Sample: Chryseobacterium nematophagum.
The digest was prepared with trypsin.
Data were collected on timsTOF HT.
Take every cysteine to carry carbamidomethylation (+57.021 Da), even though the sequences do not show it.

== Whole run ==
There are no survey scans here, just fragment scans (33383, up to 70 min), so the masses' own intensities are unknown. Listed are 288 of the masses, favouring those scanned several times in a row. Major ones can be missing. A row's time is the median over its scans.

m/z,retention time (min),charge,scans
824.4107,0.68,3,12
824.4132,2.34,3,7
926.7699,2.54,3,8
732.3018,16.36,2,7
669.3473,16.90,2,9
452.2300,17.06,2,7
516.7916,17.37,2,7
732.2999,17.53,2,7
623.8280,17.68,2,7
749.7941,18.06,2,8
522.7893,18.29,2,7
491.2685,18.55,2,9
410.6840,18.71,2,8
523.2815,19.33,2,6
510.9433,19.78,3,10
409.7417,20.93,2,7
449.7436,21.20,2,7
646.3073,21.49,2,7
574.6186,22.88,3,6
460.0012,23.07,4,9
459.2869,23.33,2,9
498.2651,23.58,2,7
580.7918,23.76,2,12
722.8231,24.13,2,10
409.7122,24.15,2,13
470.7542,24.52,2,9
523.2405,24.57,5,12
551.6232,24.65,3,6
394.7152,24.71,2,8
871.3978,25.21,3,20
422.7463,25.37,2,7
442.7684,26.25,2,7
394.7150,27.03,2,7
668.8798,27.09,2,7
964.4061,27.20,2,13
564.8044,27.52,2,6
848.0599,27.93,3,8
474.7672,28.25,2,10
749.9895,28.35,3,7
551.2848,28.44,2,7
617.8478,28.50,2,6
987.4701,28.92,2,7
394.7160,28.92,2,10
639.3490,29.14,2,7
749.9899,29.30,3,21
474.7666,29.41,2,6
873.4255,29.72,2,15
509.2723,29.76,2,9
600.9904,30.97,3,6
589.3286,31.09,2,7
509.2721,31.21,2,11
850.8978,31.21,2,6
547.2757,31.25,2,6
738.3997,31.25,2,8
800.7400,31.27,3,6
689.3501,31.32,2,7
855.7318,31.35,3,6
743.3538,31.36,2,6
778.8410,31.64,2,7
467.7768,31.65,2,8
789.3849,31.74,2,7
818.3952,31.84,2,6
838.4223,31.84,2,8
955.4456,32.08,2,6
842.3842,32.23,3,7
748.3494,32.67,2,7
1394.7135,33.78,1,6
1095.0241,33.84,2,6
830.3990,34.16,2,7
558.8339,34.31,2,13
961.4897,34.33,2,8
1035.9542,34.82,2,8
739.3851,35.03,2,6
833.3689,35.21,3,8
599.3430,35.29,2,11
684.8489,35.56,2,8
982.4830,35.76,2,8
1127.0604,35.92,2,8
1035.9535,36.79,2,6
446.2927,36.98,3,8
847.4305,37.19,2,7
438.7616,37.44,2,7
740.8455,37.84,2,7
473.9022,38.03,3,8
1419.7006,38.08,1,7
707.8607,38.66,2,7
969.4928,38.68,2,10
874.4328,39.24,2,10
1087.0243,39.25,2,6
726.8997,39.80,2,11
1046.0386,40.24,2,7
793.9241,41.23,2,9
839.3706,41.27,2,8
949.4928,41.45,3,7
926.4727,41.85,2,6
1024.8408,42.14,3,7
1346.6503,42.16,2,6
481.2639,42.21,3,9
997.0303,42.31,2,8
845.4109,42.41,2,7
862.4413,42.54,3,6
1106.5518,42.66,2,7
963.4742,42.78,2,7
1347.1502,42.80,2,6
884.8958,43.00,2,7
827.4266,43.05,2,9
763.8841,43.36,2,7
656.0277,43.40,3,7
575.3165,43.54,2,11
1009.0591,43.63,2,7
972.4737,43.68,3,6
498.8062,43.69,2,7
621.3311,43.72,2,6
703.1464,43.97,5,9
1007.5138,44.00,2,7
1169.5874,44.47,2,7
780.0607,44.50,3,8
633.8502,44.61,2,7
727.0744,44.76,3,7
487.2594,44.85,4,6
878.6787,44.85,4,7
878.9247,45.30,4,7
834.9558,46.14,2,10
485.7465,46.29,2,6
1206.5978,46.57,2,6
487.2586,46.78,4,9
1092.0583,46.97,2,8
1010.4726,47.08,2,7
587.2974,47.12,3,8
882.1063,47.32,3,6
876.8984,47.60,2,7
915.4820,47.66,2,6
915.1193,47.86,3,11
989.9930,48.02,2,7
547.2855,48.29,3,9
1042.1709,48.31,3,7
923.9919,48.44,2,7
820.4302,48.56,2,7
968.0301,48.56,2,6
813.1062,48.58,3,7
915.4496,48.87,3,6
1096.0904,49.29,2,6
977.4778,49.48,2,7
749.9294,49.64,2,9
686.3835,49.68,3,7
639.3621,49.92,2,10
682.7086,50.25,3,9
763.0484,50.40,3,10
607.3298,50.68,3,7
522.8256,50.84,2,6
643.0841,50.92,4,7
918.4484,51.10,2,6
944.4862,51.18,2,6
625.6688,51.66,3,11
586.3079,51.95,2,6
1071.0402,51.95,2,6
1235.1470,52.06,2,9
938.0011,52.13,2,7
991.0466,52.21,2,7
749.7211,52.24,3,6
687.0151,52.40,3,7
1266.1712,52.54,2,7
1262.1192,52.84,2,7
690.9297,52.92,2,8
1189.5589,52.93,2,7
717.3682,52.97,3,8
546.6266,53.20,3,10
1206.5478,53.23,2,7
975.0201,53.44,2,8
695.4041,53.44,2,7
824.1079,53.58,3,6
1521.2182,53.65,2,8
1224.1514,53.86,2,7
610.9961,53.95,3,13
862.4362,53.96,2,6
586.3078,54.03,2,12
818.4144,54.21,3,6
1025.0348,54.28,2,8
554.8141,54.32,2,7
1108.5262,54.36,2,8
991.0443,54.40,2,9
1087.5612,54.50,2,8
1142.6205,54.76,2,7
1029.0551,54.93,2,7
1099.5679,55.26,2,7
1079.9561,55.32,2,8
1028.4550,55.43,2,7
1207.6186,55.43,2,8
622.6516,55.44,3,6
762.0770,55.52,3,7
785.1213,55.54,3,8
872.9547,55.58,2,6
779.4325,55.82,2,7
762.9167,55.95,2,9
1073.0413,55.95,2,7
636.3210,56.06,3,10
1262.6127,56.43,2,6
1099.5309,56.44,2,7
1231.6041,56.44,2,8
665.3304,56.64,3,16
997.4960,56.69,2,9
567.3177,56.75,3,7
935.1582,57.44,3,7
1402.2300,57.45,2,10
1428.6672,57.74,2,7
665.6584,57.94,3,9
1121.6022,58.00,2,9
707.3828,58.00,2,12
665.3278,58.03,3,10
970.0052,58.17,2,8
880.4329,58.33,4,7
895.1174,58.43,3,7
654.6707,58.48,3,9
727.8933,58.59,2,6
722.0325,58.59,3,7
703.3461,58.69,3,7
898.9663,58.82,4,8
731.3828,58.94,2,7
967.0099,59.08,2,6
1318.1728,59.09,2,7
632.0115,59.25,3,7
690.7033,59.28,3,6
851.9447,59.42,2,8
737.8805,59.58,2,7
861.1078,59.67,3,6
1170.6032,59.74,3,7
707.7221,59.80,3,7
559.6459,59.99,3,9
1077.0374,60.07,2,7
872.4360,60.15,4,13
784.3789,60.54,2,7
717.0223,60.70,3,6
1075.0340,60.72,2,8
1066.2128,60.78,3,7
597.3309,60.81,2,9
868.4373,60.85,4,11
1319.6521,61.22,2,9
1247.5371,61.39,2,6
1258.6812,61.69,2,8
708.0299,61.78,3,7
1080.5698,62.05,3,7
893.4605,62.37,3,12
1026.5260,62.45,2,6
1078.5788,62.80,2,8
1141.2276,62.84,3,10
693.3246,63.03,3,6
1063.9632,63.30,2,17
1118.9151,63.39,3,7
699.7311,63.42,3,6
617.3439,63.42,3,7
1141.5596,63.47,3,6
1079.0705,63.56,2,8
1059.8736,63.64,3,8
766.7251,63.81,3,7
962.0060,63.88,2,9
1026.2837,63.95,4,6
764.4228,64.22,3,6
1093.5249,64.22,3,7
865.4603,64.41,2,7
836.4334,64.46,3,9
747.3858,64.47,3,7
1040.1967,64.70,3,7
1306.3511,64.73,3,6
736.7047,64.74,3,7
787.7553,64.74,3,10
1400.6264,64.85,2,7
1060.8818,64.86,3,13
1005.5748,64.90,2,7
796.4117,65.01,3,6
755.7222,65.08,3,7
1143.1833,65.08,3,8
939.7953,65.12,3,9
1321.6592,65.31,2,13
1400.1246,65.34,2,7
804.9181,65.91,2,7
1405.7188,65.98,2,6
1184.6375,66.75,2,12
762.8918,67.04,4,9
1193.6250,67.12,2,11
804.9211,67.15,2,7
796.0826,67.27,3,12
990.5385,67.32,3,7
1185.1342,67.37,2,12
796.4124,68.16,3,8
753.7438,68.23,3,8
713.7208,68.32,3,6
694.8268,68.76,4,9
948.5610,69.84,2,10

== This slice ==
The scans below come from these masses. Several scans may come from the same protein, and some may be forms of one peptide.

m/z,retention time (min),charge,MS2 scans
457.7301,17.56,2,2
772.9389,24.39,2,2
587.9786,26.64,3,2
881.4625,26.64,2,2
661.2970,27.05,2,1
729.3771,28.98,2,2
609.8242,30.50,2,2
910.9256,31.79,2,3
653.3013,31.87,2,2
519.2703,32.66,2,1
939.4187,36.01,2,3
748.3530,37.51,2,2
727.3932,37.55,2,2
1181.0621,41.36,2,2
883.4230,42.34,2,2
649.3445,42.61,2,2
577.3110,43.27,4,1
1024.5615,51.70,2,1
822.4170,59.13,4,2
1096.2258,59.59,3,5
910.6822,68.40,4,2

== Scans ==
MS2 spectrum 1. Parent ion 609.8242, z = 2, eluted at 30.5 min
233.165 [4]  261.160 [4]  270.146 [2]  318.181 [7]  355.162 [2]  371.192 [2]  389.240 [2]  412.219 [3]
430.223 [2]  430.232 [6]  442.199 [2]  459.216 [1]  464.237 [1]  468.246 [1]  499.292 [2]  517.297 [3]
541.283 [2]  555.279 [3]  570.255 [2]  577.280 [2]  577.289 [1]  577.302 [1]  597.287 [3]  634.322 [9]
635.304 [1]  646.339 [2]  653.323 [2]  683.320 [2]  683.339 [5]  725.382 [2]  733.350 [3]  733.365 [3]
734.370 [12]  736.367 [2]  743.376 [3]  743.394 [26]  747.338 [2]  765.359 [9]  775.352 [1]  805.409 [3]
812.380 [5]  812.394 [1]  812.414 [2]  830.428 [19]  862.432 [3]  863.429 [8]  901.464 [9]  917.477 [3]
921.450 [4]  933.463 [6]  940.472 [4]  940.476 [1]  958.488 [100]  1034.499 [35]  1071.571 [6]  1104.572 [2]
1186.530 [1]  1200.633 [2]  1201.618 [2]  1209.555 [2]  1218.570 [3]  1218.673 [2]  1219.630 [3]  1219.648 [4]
Ions assigned: a2 = 233.165; b2 = 261.160; b3 = 318.181; PEQ internal = 355.162; EQI internal = 371.192; y3 = 389.240; PEQI internal = 468.246; y4-H2O = 499.292; y4 = 517.297; PEQIE internal = 597.287; y5 = 646.339; y6-H2O = 725.382; y6 = 743.394; b8-H2O = 812.394; y7-H2O = 812.414; y7 = 830.428; y8 = 901.464; y9-H2O = 940.472; y9 = 958.488; y10 = 1071.571
Possible peptides:
1) FIGASPEQIEK [near certain]

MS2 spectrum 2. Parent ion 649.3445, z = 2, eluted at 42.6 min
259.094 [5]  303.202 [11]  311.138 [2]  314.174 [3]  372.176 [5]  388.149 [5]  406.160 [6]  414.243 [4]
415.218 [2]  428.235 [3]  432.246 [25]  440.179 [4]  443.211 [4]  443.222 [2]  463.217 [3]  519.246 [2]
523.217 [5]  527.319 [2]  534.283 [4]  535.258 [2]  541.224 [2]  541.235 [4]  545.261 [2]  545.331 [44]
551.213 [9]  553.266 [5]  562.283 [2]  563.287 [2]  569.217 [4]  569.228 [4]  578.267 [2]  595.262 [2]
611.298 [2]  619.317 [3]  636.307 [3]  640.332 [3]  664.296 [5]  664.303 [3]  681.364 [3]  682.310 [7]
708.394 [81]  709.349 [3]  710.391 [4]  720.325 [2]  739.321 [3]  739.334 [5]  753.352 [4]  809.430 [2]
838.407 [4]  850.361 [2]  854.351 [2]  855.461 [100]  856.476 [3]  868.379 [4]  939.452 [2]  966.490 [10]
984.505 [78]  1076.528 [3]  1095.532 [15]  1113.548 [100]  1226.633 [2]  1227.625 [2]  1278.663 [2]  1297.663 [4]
Ions assigned: EE internal = 259.094; y3 = 303.202; FY internal = 311.138; b3 = 314.174; LEE internal = 372.176; EEF-H2O internal = 388.149; EEF internal = 406.160; y4-NH3 = 415.218; y7++ = 428.235; y4 = 432.246; EFY internal = 440.179; b4 = 443.211; YIEG internal = 463.217; LEEF internal = 519.246; y5-H2O = 527.319; y5 = 545.331; EFYI internal = 553.266; EEFY internal = 569.228; precursor-H2O++ = 640.332; y6 = 708.394; b6 = 753.352; y7 = 855.461; y8-H2O = 966.490; y8 = 984.505; y9-H2O = 1095.532; y9 = 1113.548; y10 = 1226.633; y10 isotope = 1227.625; precursor = 1297.663
Possible peptides:
1) ALEEFYIEGVK [near certain]

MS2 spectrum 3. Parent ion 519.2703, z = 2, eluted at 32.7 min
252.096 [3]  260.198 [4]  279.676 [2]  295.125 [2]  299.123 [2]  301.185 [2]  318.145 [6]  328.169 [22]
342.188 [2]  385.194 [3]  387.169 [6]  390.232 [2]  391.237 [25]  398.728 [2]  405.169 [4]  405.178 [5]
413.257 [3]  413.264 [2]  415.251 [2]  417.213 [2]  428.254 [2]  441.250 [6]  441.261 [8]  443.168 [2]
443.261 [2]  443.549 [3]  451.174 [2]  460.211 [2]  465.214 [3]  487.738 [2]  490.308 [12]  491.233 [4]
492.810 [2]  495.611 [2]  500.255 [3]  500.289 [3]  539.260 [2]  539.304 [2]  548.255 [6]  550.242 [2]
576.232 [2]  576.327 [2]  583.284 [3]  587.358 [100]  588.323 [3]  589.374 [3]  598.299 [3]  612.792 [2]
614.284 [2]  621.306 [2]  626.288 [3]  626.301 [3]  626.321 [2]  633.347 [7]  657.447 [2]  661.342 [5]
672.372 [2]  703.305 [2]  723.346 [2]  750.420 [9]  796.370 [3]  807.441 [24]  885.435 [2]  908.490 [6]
Ions assigned: y2 = 260.198; GYP internal = 318.145; PVM internal = 328.169; y3 = 391.237; GYPV internal = 417.213; PVMI internal = 441.250; y4 = 490.308; YPVM internal = 491.233; y5 = 587.358; y6 = 750.420; y7 = 807.441; y8 = 908.490
Possible peptides:
1) ETGYPVMIK [near certain]

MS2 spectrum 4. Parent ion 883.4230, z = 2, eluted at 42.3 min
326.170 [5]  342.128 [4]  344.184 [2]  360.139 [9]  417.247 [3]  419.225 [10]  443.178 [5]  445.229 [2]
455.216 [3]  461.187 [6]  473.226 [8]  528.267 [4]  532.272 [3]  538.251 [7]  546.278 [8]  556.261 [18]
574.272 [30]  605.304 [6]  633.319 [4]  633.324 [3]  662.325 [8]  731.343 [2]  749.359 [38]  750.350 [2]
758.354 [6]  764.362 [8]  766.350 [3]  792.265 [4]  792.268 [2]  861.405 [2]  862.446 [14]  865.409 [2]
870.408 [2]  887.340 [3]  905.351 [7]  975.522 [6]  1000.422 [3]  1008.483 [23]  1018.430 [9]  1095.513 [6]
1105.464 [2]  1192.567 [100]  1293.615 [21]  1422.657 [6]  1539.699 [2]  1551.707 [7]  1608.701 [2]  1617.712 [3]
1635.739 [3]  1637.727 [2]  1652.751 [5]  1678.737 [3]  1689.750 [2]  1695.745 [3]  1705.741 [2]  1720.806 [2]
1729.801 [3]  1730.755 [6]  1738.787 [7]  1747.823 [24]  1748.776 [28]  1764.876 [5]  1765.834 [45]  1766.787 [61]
Ions assigned: b3-H2O = 326.170; TEE-H2O internal = 342.128; b3 = 344.184; TEE internal = 360.139; y3 = 417.247; a4 = 445.229; b4-H2O = 455.216; TEET internal = 461.187; b4 = 473.226; y4 = 532.272; a5 = 546.278; b5-H2O = 556.261; b5 = 574.272; y5 = 633.319; b7 = 758.354; y6 = 764.362; y8 = 1008.483; y9 = 1095.513; y10 = 1192.567; y11 = 1293.615; y12 = 1422.657; y13 = 1551.707; y14 = 1652.751; precursor = 1765.834
Possible peptides:
1) LTEETPSPFMTDELR [near certain]

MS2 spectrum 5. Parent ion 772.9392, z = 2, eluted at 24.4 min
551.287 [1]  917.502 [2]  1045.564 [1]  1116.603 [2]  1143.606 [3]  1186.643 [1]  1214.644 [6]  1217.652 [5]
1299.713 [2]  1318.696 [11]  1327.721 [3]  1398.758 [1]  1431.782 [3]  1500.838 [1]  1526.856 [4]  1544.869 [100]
Ions assigned: y8 = 917.502; y9 = 1045.564; y10 = 1116.603; b10 = 1143.606; a11 = 1186.643; b11 = 1214.644; y11 = 1217.652; y12 = 1318.696; b12 = 1327.721; b13 = 1398.758; y13 = 1431.782; precursor = 1544.869
Possible peptides:
1) LITTAQTREEAIAK [near certain]

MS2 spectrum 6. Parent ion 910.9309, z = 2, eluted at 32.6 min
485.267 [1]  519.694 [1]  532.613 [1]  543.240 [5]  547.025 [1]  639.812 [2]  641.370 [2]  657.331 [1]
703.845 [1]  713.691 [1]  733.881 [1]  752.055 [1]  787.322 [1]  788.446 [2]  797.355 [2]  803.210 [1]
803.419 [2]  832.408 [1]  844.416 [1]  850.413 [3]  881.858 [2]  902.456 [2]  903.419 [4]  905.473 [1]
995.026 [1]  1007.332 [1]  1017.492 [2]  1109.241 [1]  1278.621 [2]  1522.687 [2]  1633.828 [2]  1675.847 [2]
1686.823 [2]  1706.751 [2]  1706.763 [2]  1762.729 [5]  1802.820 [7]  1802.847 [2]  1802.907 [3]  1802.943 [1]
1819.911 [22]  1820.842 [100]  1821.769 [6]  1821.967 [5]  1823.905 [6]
Ions assigned: y5 = 485.267; b5 = 543.240; y11++ = 639.812; y6 = 641.370; y7 = 788.446; y14++ = 797.355; y11 = 1278.621; y13 = 1522.687; precursor = 1820.842
Possible peptides:
1) INAEDPYN[+0.9840]DFRPSPGK [toss-up]

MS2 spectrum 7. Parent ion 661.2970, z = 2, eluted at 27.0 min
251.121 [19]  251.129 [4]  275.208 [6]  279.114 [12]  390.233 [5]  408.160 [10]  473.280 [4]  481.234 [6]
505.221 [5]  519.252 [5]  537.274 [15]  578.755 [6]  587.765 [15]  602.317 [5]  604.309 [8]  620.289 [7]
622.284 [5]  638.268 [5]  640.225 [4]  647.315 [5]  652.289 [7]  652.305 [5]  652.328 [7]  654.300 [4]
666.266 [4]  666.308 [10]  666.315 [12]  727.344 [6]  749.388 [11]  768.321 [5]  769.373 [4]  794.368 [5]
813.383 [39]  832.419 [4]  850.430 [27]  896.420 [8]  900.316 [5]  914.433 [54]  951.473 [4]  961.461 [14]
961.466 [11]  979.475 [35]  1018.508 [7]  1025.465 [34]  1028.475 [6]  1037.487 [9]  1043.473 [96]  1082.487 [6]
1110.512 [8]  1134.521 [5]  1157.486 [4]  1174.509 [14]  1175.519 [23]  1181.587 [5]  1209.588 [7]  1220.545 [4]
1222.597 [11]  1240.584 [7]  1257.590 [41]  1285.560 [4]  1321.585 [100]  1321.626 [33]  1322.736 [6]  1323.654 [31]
Ions assigned: a2 = 251.121; y2 = 275.208; b2 = 279.114; y3 = 390.233; b3 = 408.160; y4-H2O = 519.252; y4 = 537.274; y9-H2O++ = 578.755; y9++ = 587.765; y5-CH4SO = 602.317; b5-H2O = 638.268; precursor-H2O++ = 652.289; y5 = 666.315; y6-CH4SO = 749.388; y6 = 813.383; y7-CH4SO = 850.430; y7-H2O = 896.420; y7 = 914.433; y8-CH4SO = 979.475; y8-H2O = 1025.465; y8 = 1043.473; y9-CH4SO = 1110.512; b9-H2O = 1157.486; y9 = 1174.509; precursor = 1321.585
Possible peptides:
1) FMETFEM[+15.9949]DKK [near certain]

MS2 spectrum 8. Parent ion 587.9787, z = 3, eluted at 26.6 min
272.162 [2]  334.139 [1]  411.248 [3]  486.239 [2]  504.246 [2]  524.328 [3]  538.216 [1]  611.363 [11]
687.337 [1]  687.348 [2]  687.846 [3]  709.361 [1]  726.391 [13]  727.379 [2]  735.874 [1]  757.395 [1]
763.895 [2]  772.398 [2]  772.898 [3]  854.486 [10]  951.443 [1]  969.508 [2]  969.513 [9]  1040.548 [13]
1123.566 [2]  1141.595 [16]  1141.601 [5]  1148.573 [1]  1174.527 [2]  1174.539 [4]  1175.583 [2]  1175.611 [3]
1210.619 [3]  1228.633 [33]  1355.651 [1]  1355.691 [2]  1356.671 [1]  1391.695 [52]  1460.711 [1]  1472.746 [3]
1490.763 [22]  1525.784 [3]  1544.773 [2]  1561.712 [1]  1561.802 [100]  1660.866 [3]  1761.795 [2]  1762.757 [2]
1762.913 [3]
Ions assigned: b3 = 272.162; y3 = 411.248; y4 = 524.328; y5 = 611.363; y12-H2O++ = 687.348; y12-H2O++ isotope = 687.846; y6-NH3 = 709.361; y6 = 726.391; b14-H2O++ = 735.874; y14-H2O++ = 772.398; y14-NH3++ = 772.898; y7 = 854.486; y8 = 969.513; y9 = 1040.548; y10 = 1141.595; y11-H2O = 1210.619; y11 = 1228.633; y12 = 1391.695; y13-H2O = 1472.746; y13 = 1490.763; y14-NH3 = 1544.773; y14 = 1561.802; y15 = 1660.866
Possible peptides:
1) TVAVYSTADKDSLHVR [near certain]

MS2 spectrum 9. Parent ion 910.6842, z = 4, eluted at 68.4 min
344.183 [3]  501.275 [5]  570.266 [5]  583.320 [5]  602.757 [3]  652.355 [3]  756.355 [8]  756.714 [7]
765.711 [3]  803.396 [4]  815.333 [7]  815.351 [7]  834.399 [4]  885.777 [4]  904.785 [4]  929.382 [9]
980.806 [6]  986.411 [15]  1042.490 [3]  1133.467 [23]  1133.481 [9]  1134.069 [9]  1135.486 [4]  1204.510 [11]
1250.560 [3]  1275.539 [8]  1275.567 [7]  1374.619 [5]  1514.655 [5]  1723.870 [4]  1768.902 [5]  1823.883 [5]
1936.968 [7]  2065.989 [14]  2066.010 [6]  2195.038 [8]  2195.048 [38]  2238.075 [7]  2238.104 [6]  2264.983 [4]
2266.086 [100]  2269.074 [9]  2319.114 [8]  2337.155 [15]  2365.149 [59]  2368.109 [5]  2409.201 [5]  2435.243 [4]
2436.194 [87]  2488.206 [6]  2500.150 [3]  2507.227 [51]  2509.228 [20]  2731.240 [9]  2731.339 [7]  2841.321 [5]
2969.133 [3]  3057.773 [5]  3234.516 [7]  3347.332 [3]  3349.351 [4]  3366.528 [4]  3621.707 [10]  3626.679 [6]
Ions assigned: y4 = 570.266; y11++ = 602.757; y7 = 815.351; y8 = 929.382; y9 = 986.411; y10 = 1133.481; y11 = 1204.510; y12 = 1275.539; y13 = 1374.619; b17 = 2065.989; b18 = 2195.038; a19 = 2238.075; b19 = 2266.086; a20 = 2337.155; b20 = 2365.149; b21 = 2436.194; b22 = 2507.227
Possible peptides:
1) AVWKEEDLKDHWESAIQEAVAAFGNGGMYMEK [very likely]

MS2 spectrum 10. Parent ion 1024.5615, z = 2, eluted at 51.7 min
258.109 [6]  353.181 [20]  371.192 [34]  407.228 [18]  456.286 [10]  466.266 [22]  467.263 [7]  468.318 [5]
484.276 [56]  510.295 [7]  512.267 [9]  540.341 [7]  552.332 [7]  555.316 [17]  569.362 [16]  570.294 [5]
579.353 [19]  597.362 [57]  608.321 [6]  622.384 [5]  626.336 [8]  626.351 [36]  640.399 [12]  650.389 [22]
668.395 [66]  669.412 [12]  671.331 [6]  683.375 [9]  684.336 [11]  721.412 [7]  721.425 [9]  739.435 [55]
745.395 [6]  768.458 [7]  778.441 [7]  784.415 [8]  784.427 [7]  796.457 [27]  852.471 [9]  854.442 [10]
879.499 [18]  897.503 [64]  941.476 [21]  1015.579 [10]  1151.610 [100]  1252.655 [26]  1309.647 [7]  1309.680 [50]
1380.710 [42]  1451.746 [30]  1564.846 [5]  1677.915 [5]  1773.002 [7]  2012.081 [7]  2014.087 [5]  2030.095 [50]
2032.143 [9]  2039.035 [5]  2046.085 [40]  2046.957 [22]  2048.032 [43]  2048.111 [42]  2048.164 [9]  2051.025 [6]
Ions assigned: b2 = 258.109; b3-H2O = 353.181; b3 = 371.192; y3 = 407.228; b4-H2O = 466.266; QILL internal = 468.318; b4 = 484.276; a5 = 569.362; y4 = 570.294; b5-H2O = 579.353; b5 = 597.362; a6 = 640.399; b6-H2O = 650.389; b6 = 668.395; y5 = 684.336; b7-H2O = 721.425; b7 = 739.435; a8 = 768.458; b8-H2O = 778.441; b8 = 796.457; y7 = 854.442; b9-H2O = 879.499; b9 = 897.503; y8 = 941.476; y10 = 1151.610; y11 = 1252.655; y12 = 1309.680; y13 = 1380.710; y14 = 1451.746; y15 = 1564.846; y16 = 1677.915; y17-H2O = 1773.002; precursor = 2048.111
Possible peptides:
1) EQILLAAGTPISGINYYPK [near certain]

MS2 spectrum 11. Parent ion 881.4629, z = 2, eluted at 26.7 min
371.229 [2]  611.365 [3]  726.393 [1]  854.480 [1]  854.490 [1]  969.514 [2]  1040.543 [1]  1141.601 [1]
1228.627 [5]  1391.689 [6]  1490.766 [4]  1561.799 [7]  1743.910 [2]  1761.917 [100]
The same neutral mass as scan 8, at another charge and at about the same time. The peaks in common include that scan's y7, y8, y9, y10, y11, y12, y13 and y14.
Ions assigned: b4 = 371.229; y5 = 611.365; y6 = 726.393; y7 = 854.480; y8 = 969.514; y9 = 1040.543; y10 = 1141.601; y11 = 1228.627; y12 = 1391.689; y13 = 1490.766; y14 = 1561.799; precursor = 1761.917
Possible peptides:
1) TVAVYSTADKDSLHVR [near certain]

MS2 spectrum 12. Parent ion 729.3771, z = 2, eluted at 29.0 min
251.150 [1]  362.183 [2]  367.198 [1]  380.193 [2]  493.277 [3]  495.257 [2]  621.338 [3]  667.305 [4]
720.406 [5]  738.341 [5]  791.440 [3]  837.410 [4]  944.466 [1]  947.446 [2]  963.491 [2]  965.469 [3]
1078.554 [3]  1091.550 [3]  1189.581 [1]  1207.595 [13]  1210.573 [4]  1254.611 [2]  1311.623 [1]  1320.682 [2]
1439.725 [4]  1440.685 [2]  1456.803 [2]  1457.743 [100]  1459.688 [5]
Ions assigned: b2 = 251.150; b3-H2O = 362.183; y3 = 367.198; b3 = 380.193; b4 = 493.277; y4 = 495.257; b5 = 621.338; y6 = 667.305; b6 = 720.406; y7 = 738.341; b7 = 791.440; y8 = 837.410; b9 = 963.491; y9 = 965.469; y10 = 1078.554; b10 = 1091.550; y11-H2O = 1189.581; y11 = 1207.595; b11 = 1254.611; b12 = 1311.623; y12 = 1320.682; precursor = 1457.743
Possible peptides:
1) HIEIQVAGDQYGK [near certain]

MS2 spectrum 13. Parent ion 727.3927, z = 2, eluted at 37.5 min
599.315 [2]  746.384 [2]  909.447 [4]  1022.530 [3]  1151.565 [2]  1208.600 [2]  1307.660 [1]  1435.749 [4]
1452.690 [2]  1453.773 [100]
Ions assigned: b5 = 599.315; b6 = 746.384; b7 = 909.447; b8 = 1022.530; b9 = 1151.565; b10 = 1208.600; b11 = 1307.660; precursor = 1453.773
Possible peptides:
1) RALEEFYIEGVK [very likely]

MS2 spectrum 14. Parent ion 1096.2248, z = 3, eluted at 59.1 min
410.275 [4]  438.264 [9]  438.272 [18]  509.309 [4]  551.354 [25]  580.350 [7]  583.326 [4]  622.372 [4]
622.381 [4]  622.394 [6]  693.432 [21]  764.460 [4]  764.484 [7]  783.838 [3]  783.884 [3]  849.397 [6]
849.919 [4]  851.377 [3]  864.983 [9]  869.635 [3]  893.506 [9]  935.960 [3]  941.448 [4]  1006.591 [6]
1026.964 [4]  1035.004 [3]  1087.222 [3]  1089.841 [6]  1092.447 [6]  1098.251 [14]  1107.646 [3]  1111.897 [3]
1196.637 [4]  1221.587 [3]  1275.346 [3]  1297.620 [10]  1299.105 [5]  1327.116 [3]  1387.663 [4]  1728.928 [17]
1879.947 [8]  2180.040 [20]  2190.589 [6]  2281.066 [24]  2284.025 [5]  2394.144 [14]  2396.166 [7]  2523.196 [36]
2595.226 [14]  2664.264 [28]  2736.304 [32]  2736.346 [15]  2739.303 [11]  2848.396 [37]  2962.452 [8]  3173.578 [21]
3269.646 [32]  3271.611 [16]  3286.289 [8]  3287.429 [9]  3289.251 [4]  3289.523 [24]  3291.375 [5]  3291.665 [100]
Ions assigned: a4 = 410.275; b4 = 438.272; PNIIA internal = 509.309; b5 = 551.354; PNIIAA internal = 580.350; b6 = 622.394; b7 = 693.432; b8 = 764.460; b17++ = 864.983; b9 = 893.506; b10 = 1006.591; b11 = 1107.646; y24++ = 1297.620; b17 = 1728.928; y20 = 2180.040; y21 = 2281.066; y22 = 2394.144; y23 = 2523.196; y26 = 2736.304; y28 = 2962.452; y30 = 3173.578
Possible peptides:
1) IPNIIAAAEITNADAIHPGYGFLSENANFSR [very likely]

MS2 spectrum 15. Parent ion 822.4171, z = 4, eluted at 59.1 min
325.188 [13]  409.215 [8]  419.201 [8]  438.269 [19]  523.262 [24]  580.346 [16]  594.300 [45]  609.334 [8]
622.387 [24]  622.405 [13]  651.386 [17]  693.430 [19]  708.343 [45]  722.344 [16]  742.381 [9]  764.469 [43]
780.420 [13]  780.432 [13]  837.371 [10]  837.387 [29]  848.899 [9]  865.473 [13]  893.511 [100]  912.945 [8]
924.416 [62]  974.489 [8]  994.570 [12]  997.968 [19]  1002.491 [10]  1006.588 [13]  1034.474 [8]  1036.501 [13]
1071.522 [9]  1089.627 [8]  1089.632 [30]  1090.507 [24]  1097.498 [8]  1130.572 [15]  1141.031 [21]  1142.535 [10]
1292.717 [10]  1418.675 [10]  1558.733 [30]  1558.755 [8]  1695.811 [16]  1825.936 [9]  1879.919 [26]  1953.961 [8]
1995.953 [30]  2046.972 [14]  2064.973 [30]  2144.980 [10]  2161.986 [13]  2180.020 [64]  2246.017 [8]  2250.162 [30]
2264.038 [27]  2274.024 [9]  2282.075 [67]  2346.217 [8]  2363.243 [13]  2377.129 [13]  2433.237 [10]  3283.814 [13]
Same neutral mass as scan 14, in a different charge state and at about the same time. Recurring here: scan 14's b4, b6, b7, b8, b9, b10 and y20.
Ions assigned: b3 = 325.188; y3 = 409.215; y7++ = 419.201; b4 = 438.269; y4 = 523.262; PNIIAA internal = 580.346; y5 = 594.300; b6 = 622.387; b7 = 693.430; y6 = 708.343; y13-H2O++ = 722.344; b8 = 764.469; y7 = 837.387; b9 = 893.511; y8 = 924.416; y18++ = 997.968; b10 = 1006.588; b11-H2O = 1089.632; y20++ = 1090.507; y21++ = 1141.031; b13 = 1292.717; y14 = 1558.733; y15 = 1695.811; y17 = 1879.919; y20-H2O = 2161.986; y20 = 2180.020; b22 = 2250.162; y21-NH3 = 2264.038; b23-NH3 = 2346.217; b23 = 2363.243; y22-NH3 = 2377.129; b24-NH3 = 2433.237
Possible peptides:
1) IPNIIAAAEITNADAIHPGYGFLSENANFSR [near certain]

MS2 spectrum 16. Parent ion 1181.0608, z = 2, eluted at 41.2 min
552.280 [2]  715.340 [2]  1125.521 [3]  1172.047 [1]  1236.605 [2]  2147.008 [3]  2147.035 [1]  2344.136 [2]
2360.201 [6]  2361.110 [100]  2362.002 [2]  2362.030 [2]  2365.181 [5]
Ions assigned: b5 = 552.280; b6 = 715.340; y10 = 1125.521; precursor-H2O++ = 1172.047; b11 = 1236.605; y19 = 2147.008; precursor = 2361.110
Possible peptides:
1) VDTHVYSGYTIPSNYDSMIAK [toss-up]

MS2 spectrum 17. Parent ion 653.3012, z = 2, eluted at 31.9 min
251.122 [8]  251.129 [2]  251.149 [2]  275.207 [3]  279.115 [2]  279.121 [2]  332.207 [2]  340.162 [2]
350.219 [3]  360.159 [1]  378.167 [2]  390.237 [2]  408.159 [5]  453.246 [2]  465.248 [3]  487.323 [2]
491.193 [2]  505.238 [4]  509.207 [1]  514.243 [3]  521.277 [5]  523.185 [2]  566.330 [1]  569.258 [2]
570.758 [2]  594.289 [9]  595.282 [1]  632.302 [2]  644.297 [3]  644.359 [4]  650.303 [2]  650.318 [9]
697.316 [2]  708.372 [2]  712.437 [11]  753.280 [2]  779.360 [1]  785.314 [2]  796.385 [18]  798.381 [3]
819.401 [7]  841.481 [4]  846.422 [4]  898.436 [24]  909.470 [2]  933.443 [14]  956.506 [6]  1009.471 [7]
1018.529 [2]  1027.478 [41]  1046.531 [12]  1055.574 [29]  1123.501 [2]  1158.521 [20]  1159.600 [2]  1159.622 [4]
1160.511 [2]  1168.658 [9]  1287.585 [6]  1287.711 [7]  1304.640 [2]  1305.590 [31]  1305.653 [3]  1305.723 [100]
Against scan 7, this peptide measures about 15.99 Da lighter. Shared peaks include scan 7's b2, b3, y2 and y3. Shifted by that mass: that scan's y4 to 521.277, y5 to 650.318, y7 to 898.436, y8 to 1027.478, y9 to 1158.521.
Ions assigned: a2 = 251.122; y2 = 275.207; b2 = 279.115; ETF internal = 378.167; y3 = 390.237; b3 = 408.159; b4-H2O = 491.193; y8-H2O++ = 505.238; b4 = 509.207; y8++ = 514.243; y4 = 521.277; FEMD internal = 523.185; y9-H2O++ = 570.758; y5-H2O = 632.302; precursor-H2O++ = 644.297; y5 = 650.318; b6 = 785.314; y7 = 898.436; y8-H2O = 1009.471; y8 = 1027.478; y9 = 1158.521; precursor = 1305.590
Possible peptides:
1) FMETFEMDKK [near certain]
Apparently also in the isolation window: HLVDEPQNLIK, charge 2, m/z 653.37; its peaks: b2 = 251.149; b3 = 350.219; b4 = 465.248; y4 = 487.323; b5 = 594.289; y6 = 712.437; b7 = 819.401; y7 = 841.481; b8 = 933.443; y8 = 956.506; b9 = 1046.531; y9 = 1055.574; y10 = 1168.658

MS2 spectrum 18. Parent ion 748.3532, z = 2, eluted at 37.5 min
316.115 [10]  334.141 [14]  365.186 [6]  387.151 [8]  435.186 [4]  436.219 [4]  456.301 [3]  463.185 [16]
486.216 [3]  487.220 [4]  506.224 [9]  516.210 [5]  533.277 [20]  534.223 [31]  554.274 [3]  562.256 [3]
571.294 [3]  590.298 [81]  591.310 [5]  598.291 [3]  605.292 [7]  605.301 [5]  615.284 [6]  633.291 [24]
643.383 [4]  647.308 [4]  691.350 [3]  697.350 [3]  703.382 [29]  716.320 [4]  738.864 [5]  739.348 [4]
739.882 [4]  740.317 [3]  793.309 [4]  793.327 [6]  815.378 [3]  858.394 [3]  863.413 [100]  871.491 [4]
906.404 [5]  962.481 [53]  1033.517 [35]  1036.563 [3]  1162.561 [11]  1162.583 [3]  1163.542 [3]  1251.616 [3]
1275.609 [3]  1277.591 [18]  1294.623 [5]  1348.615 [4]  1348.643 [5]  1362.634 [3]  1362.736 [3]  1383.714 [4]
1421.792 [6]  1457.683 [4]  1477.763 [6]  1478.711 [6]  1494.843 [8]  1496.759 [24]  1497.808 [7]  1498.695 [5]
Ions assigned: ADE internal = 316.115; b3 = 334.141; y3 = 365.186; ADEA internal = 387.151; a4 = 435.186; y4 = 436.219; b4 = 463.185; a5 = 506.224; b5-H2O = 516.210; y5 = 533.277; b5 = 534.223; y6 = 590.298; a6 = 605.292; b6-H2O = 615.284; b6 = 633.291; y7 = 703.382; precursor-H2O++ = 739.348; b7 = 793.327; y8 = 863.413; b8 = 906.404; y9 = 962.481; y10 = 1033.517; y11 = 1162.561; y12 = 1277.591; y13 = 1348.615
Possible peptides:
1) FADEAVCIGPAMSK [near certain]

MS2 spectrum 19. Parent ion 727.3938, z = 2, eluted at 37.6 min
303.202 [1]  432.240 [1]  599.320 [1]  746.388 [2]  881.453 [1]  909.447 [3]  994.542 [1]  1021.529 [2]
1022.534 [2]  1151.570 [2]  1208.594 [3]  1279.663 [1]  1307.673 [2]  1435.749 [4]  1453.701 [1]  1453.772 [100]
The same precursor as scan 13 and at about the same time. Shared peaks include that scan's b5, b6, b7, b8, b9, b10 and b11.
Ions assigned: y3 = 303.202; y4 = 432.240; b5 = 599.320; b6 = 746.388; a7 = 881.453; b7 = 909.447; a8 = 994.542; b8 = 1022.534; b9 = 1151.570; b10 = 1208.594; y11-H2O = 1279.663; b11 = 1307.673; precursor = 1453.772
Possible peptides:
1) RALEEFYIEGVK [near certain]

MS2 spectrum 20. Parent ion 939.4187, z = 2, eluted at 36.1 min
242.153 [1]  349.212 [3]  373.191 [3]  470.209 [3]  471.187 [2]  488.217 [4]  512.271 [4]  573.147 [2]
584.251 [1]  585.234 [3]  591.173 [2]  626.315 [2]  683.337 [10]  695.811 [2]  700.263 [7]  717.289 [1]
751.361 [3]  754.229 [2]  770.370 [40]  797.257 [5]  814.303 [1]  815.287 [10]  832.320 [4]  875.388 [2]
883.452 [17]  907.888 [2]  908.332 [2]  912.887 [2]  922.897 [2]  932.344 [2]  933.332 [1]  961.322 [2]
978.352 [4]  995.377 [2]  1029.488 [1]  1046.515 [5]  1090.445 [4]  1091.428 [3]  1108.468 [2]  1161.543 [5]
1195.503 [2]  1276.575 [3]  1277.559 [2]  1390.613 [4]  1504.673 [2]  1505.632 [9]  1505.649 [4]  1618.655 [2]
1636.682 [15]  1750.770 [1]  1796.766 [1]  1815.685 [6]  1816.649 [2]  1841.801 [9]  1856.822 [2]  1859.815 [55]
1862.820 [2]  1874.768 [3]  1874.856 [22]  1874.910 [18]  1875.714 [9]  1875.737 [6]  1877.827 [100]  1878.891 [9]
Ions assigned: b2 = 242.153; y3 = 349.212; b3 = 373.191; b4-H2O = 470.209; b4-NH3 = 471.187; b4 = 488.217; y4 = 512.271; b5-H2O = 584.251; b5-NH3 = 585.234; y5 = 626.315; y6 = 683.337; y12++ = 695.811; b6-NH3 = 700.263; b6 = 717.289; y7 = 770.370; b7-H2O = 814.303; b7-NH3 = 815.287; b7 = 832.320; y15++ = 875.388; y8 = 883.452; b8-NH3 = 978.352; b8 = 995.377; y9-NH3 = 1029.488; y9 = 1046.515; b9-H2O = 1090.445; b9-NH3 = 1091.428; b9 = 1108.468; y10 = 1161.543; b10 = 1195.503; y11 = 1276.575; y12 = 1390.613; y13 = 1505.632; y14-H2O = 1618.655; y14 = 1636.682; precursor = 1877.827
Possible peptides:
1) QLMDNDDYLSGNYTTK [near certain]

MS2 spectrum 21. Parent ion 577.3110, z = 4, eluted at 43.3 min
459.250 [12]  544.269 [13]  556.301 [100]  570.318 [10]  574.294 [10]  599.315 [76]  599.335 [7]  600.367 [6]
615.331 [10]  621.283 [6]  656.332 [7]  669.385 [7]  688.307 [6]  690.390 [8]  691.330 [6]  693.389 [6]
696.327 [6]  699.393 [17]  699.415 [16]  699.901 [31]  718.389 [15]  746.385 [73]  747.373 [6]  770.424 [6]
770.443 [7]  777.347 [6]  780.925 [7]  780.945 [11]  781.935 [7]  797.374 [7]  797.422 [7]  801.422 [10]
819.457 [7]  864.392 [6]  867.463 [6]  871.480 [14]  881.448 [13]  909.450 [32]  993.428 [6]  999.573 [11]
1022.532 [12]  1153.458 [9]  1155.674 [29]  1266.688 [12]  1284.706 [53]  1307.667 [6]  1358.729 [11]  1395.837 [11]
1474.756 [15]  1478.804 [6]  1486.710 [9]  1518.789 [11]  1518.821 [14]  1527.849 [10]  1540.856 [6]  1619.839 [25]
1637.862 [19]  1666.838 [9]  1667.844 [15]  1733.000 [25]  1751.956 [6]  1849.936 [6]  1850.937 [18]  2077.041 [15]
Relative to scan 19, the neutral mass is about 852.44 Da heavier. The peaks in common include that scan's b5, b6, b7, b8 and b11. Moved by the same mass: that scan's y4 to 1284.706 (y11 here).
Ions assigned: y3 = 459.250; y4 = 556.301; b5 = 599.315; y5 = 669.385; y12-H2O++ = 690.390; y12++ = 699.393; b12++ = 718.389; b6 = 746.385; y6 = 770.424; y13++ = 780.925; b15-NH3++ = 867.463; y7 = 871.480; a7 = 881.448; b7 = 909.450; y8 = 999.573; b8 = 1022.532; y10 = 1155.674; y11-H2O = 1266.688; y11 = 1284.706; b11 = 1307.667; b13-H2O = 1518.789; b14-H2O = 1619.839; b14 = 1637.862
Possible peptides:
1) RALEEFYIEGVKTTIPFHR [near certain]

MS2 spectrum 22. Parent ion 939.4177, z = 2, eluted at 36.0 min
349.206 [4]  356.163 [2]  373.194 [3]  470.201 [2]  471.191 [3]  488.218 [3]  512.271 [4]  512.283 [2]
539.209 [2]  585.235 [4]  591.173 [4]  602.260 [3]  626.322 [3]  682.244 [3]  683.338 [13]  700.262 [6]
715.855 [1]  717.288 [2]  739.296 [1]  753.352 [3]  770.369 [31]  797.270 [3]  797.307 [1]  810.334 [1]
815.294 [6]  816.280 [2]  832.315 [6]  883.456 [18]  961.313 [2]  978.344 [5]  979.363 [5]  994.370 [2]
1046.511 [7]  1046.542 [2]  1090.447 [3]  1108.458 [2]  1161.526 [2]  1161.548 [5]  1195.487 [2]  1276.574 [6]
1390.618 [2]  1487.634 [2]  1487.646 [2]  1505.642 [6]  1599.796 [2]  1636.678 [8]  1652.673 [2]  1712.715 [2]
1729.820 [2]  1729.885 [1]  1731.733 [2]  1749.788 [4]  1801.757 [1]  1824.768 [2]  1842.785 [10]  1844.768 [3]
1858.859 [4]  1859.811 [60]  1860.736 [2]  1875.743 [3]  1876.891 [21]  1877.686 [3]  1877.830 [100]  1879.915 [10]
Same precursor as scan 20 and at about the same time. The peaks in common include that scan's y7, y8, y9, y10, y11, y12, y13 and y14.
Ions assigned: y3 = 349.206; b3-NH3 = 356.163; b3 = 373.194; b4-H2O = 470.201; b4-NH3 = 471.191; b4 = 488.218; y4 = 512.271; b5-NH3 = 585.235; b5 = 602.260; y5 = 626.322; y6 = 683.338; b6-NH3 = 700.262; b6 = 717.288; y7-NH3 = 753.352; y7 = 770.369; y14-NH3++ = 810.334; b7-NH3 = 815.294; b7 = 832.315; y8 = 883.456; b8-NH3 = 978.344; y9 = 1046.511; b9-H2O = 1090.447; b9 = 1108.458; y10 = 1161.548; b10 = 1195.487; y11 = 1276.574; y12 = 1390.618; y13-H2O = 1487.634; y13 = 1505.642; y14 = 1636.678; b15 = 1731.733; y15 = 1749.788; precursor = 1877.830
Possible peptides:
1) QLMDNDDYLSGNYTTK [near certain]

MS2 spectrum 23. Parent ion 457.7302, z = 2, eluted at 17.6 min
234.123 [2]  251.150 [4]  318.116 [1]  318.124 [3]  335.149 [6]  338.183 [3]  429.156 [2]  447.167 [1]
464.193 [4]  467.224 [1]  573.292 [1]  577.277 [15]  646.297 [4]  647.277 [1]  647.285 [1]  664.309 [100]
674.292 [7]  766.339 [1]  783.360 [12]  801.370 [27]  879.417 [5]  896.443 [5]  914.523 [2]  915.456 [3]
Ions assigned: b2 = 251.150; y2-NH3 = 318.124; y2 = 335.149; b3 = 338.183; y3-NH3 = 447.167; y3 = 464.193; HSIE internal = 467.224; y4 = 577.277; y5-H2O = 646.297; y5-NH3 = 647.285; y5 = 664.309; y6-H2O = 783.360; y6 = 801.370
Possible peptides:
1) LHSIECR [near certain]

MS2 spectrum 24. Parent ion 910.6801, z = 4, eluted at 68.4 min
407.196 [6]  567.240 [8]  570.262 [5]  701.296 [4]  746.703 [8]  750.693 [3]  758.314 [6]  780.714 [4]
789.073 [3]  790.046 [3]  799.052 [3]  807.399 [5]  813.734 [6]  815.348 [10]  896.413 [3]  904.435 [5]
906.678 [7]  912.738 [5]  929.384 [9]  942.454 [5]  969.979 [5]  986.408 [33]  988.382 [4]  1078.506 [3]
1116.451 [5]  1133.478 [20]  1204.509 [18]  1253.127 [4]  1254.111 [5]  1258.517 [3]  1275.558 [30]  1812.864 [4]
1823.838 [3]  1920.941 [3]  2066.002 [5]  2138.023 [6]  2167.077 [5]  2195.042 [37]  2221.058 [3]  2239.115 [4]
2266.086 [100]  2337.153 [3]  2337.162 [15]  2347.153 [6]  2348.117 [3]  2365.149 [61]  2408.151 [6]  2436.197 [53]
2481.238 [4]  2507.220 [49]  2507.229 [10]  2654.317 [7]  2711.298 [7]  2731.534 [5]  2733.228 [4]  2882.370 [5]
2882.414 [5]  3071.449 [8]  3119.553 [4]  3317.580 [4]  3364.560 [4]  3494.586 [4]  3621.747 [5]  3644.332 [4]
Same precursor as scan 9 and at about the same time. Shared peaks include scan 9's b22, y4, y7, y8, y9, y10, y11 and y12.
Ions assigned: y3 = 407.196; y10++ = 567.240; y4 = 570.262; y5 = 701.296; y6 = 758.314; y7 = 815.348; b24+++ = 904.435; y8 = 929.384; b25+++ = 942.454; y9 = 986.408; b29+++ = 1078.506; y10-NH3 = 1116.451; y10 = 1133.478; y11 = 1204.509; b22++ = 1254.111; y12-NH3 = 1258.517; y12 = 1275.558; b16-NH3 = 1920.941; b17 = 2066.002; b18 = 2195.042; b19 = 2266.086; a20 = 2337.153; b20-H2O = 2347.153; b20-NH3 = 2348.117; b20 = 2365.149; b21 = 2436.197; b22 = 2507.220; b23 = 2654.317; b24 = 2711.298; b26 = 2882.370; b30 = 3364.560
Possible peptides:
1) AVWKEEDLKDHWESAIQEAVAAFGNGGMYMEK [very likely]

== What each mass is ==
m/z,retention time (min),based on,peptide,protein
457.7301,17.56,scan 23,LHSIECR,accC
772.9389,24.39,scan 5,LITTAQTREEAIAK,accC
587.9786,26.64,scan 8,TVAVYSTADKDSLHVR,accC
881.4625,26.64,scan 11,TVAVYSTADKDSLHVR,accC
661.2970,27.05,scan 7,FMETFEM[+15.9949]DKK,accC
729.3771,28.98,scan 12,HIEIQVAGDQYGK,accC
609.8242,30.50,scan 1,FIGASPEQIEK,accC
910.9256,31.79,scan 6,INAEDPYN[+0.9840]DFRPSPGK (uncertain),"accC, if the peptide is right"
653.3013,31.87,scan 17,FMETFEMDKK,accC
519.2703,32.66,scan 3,ETGYPVMIK,accC
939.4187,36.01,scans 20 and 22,QLMDNDDYLSGNYTTK,accC
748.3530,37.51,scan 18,FADEAVCIGPAMSK,accC
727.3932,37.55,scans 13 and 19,RALEEFYIEGVK,accC
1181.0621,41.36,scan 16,VDTHVYSGYTIPSNYDSMIAK (uncertain),"accC, if the peptide is right"
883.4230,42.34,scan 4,LTEETPSPFMTDELR,accC
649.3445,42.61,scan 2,ALEEFYIEGVK,accC
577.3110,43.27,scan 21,RALEEFYIEGVKTTIPFHR,accC
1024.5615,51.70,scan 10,EQILLAAGTPISGINYYPK,accC
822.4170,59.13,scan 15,IPNIIAAAEITNADAIHPGYGFLSENANFSR,accC
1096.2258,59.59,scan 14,IPNIIAAAEITNADAIHPGYGFLSENANFSR,accC
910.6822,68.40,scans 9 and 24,AVWKEEDLKDHWESAIQEAVAAFGNGGMYMEK,accC

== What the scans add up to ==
- Scans 1, 2, 3, 4, 5, 7, 8, 9, 10, 11, 12, 13, 14, 15, 17, 18, 19, 20, 21, 22, 23 and 24: 16 peptides of Biotin carboxylase (accC, A0A3M7L812). These scans cover residues 28-57, 63-93, 102-112, 150-158, 170-201, 208-220, 238-252, 311-336, 387-400 and 403-447 of its 451 residues. Scans 6 and 16 may belong here too.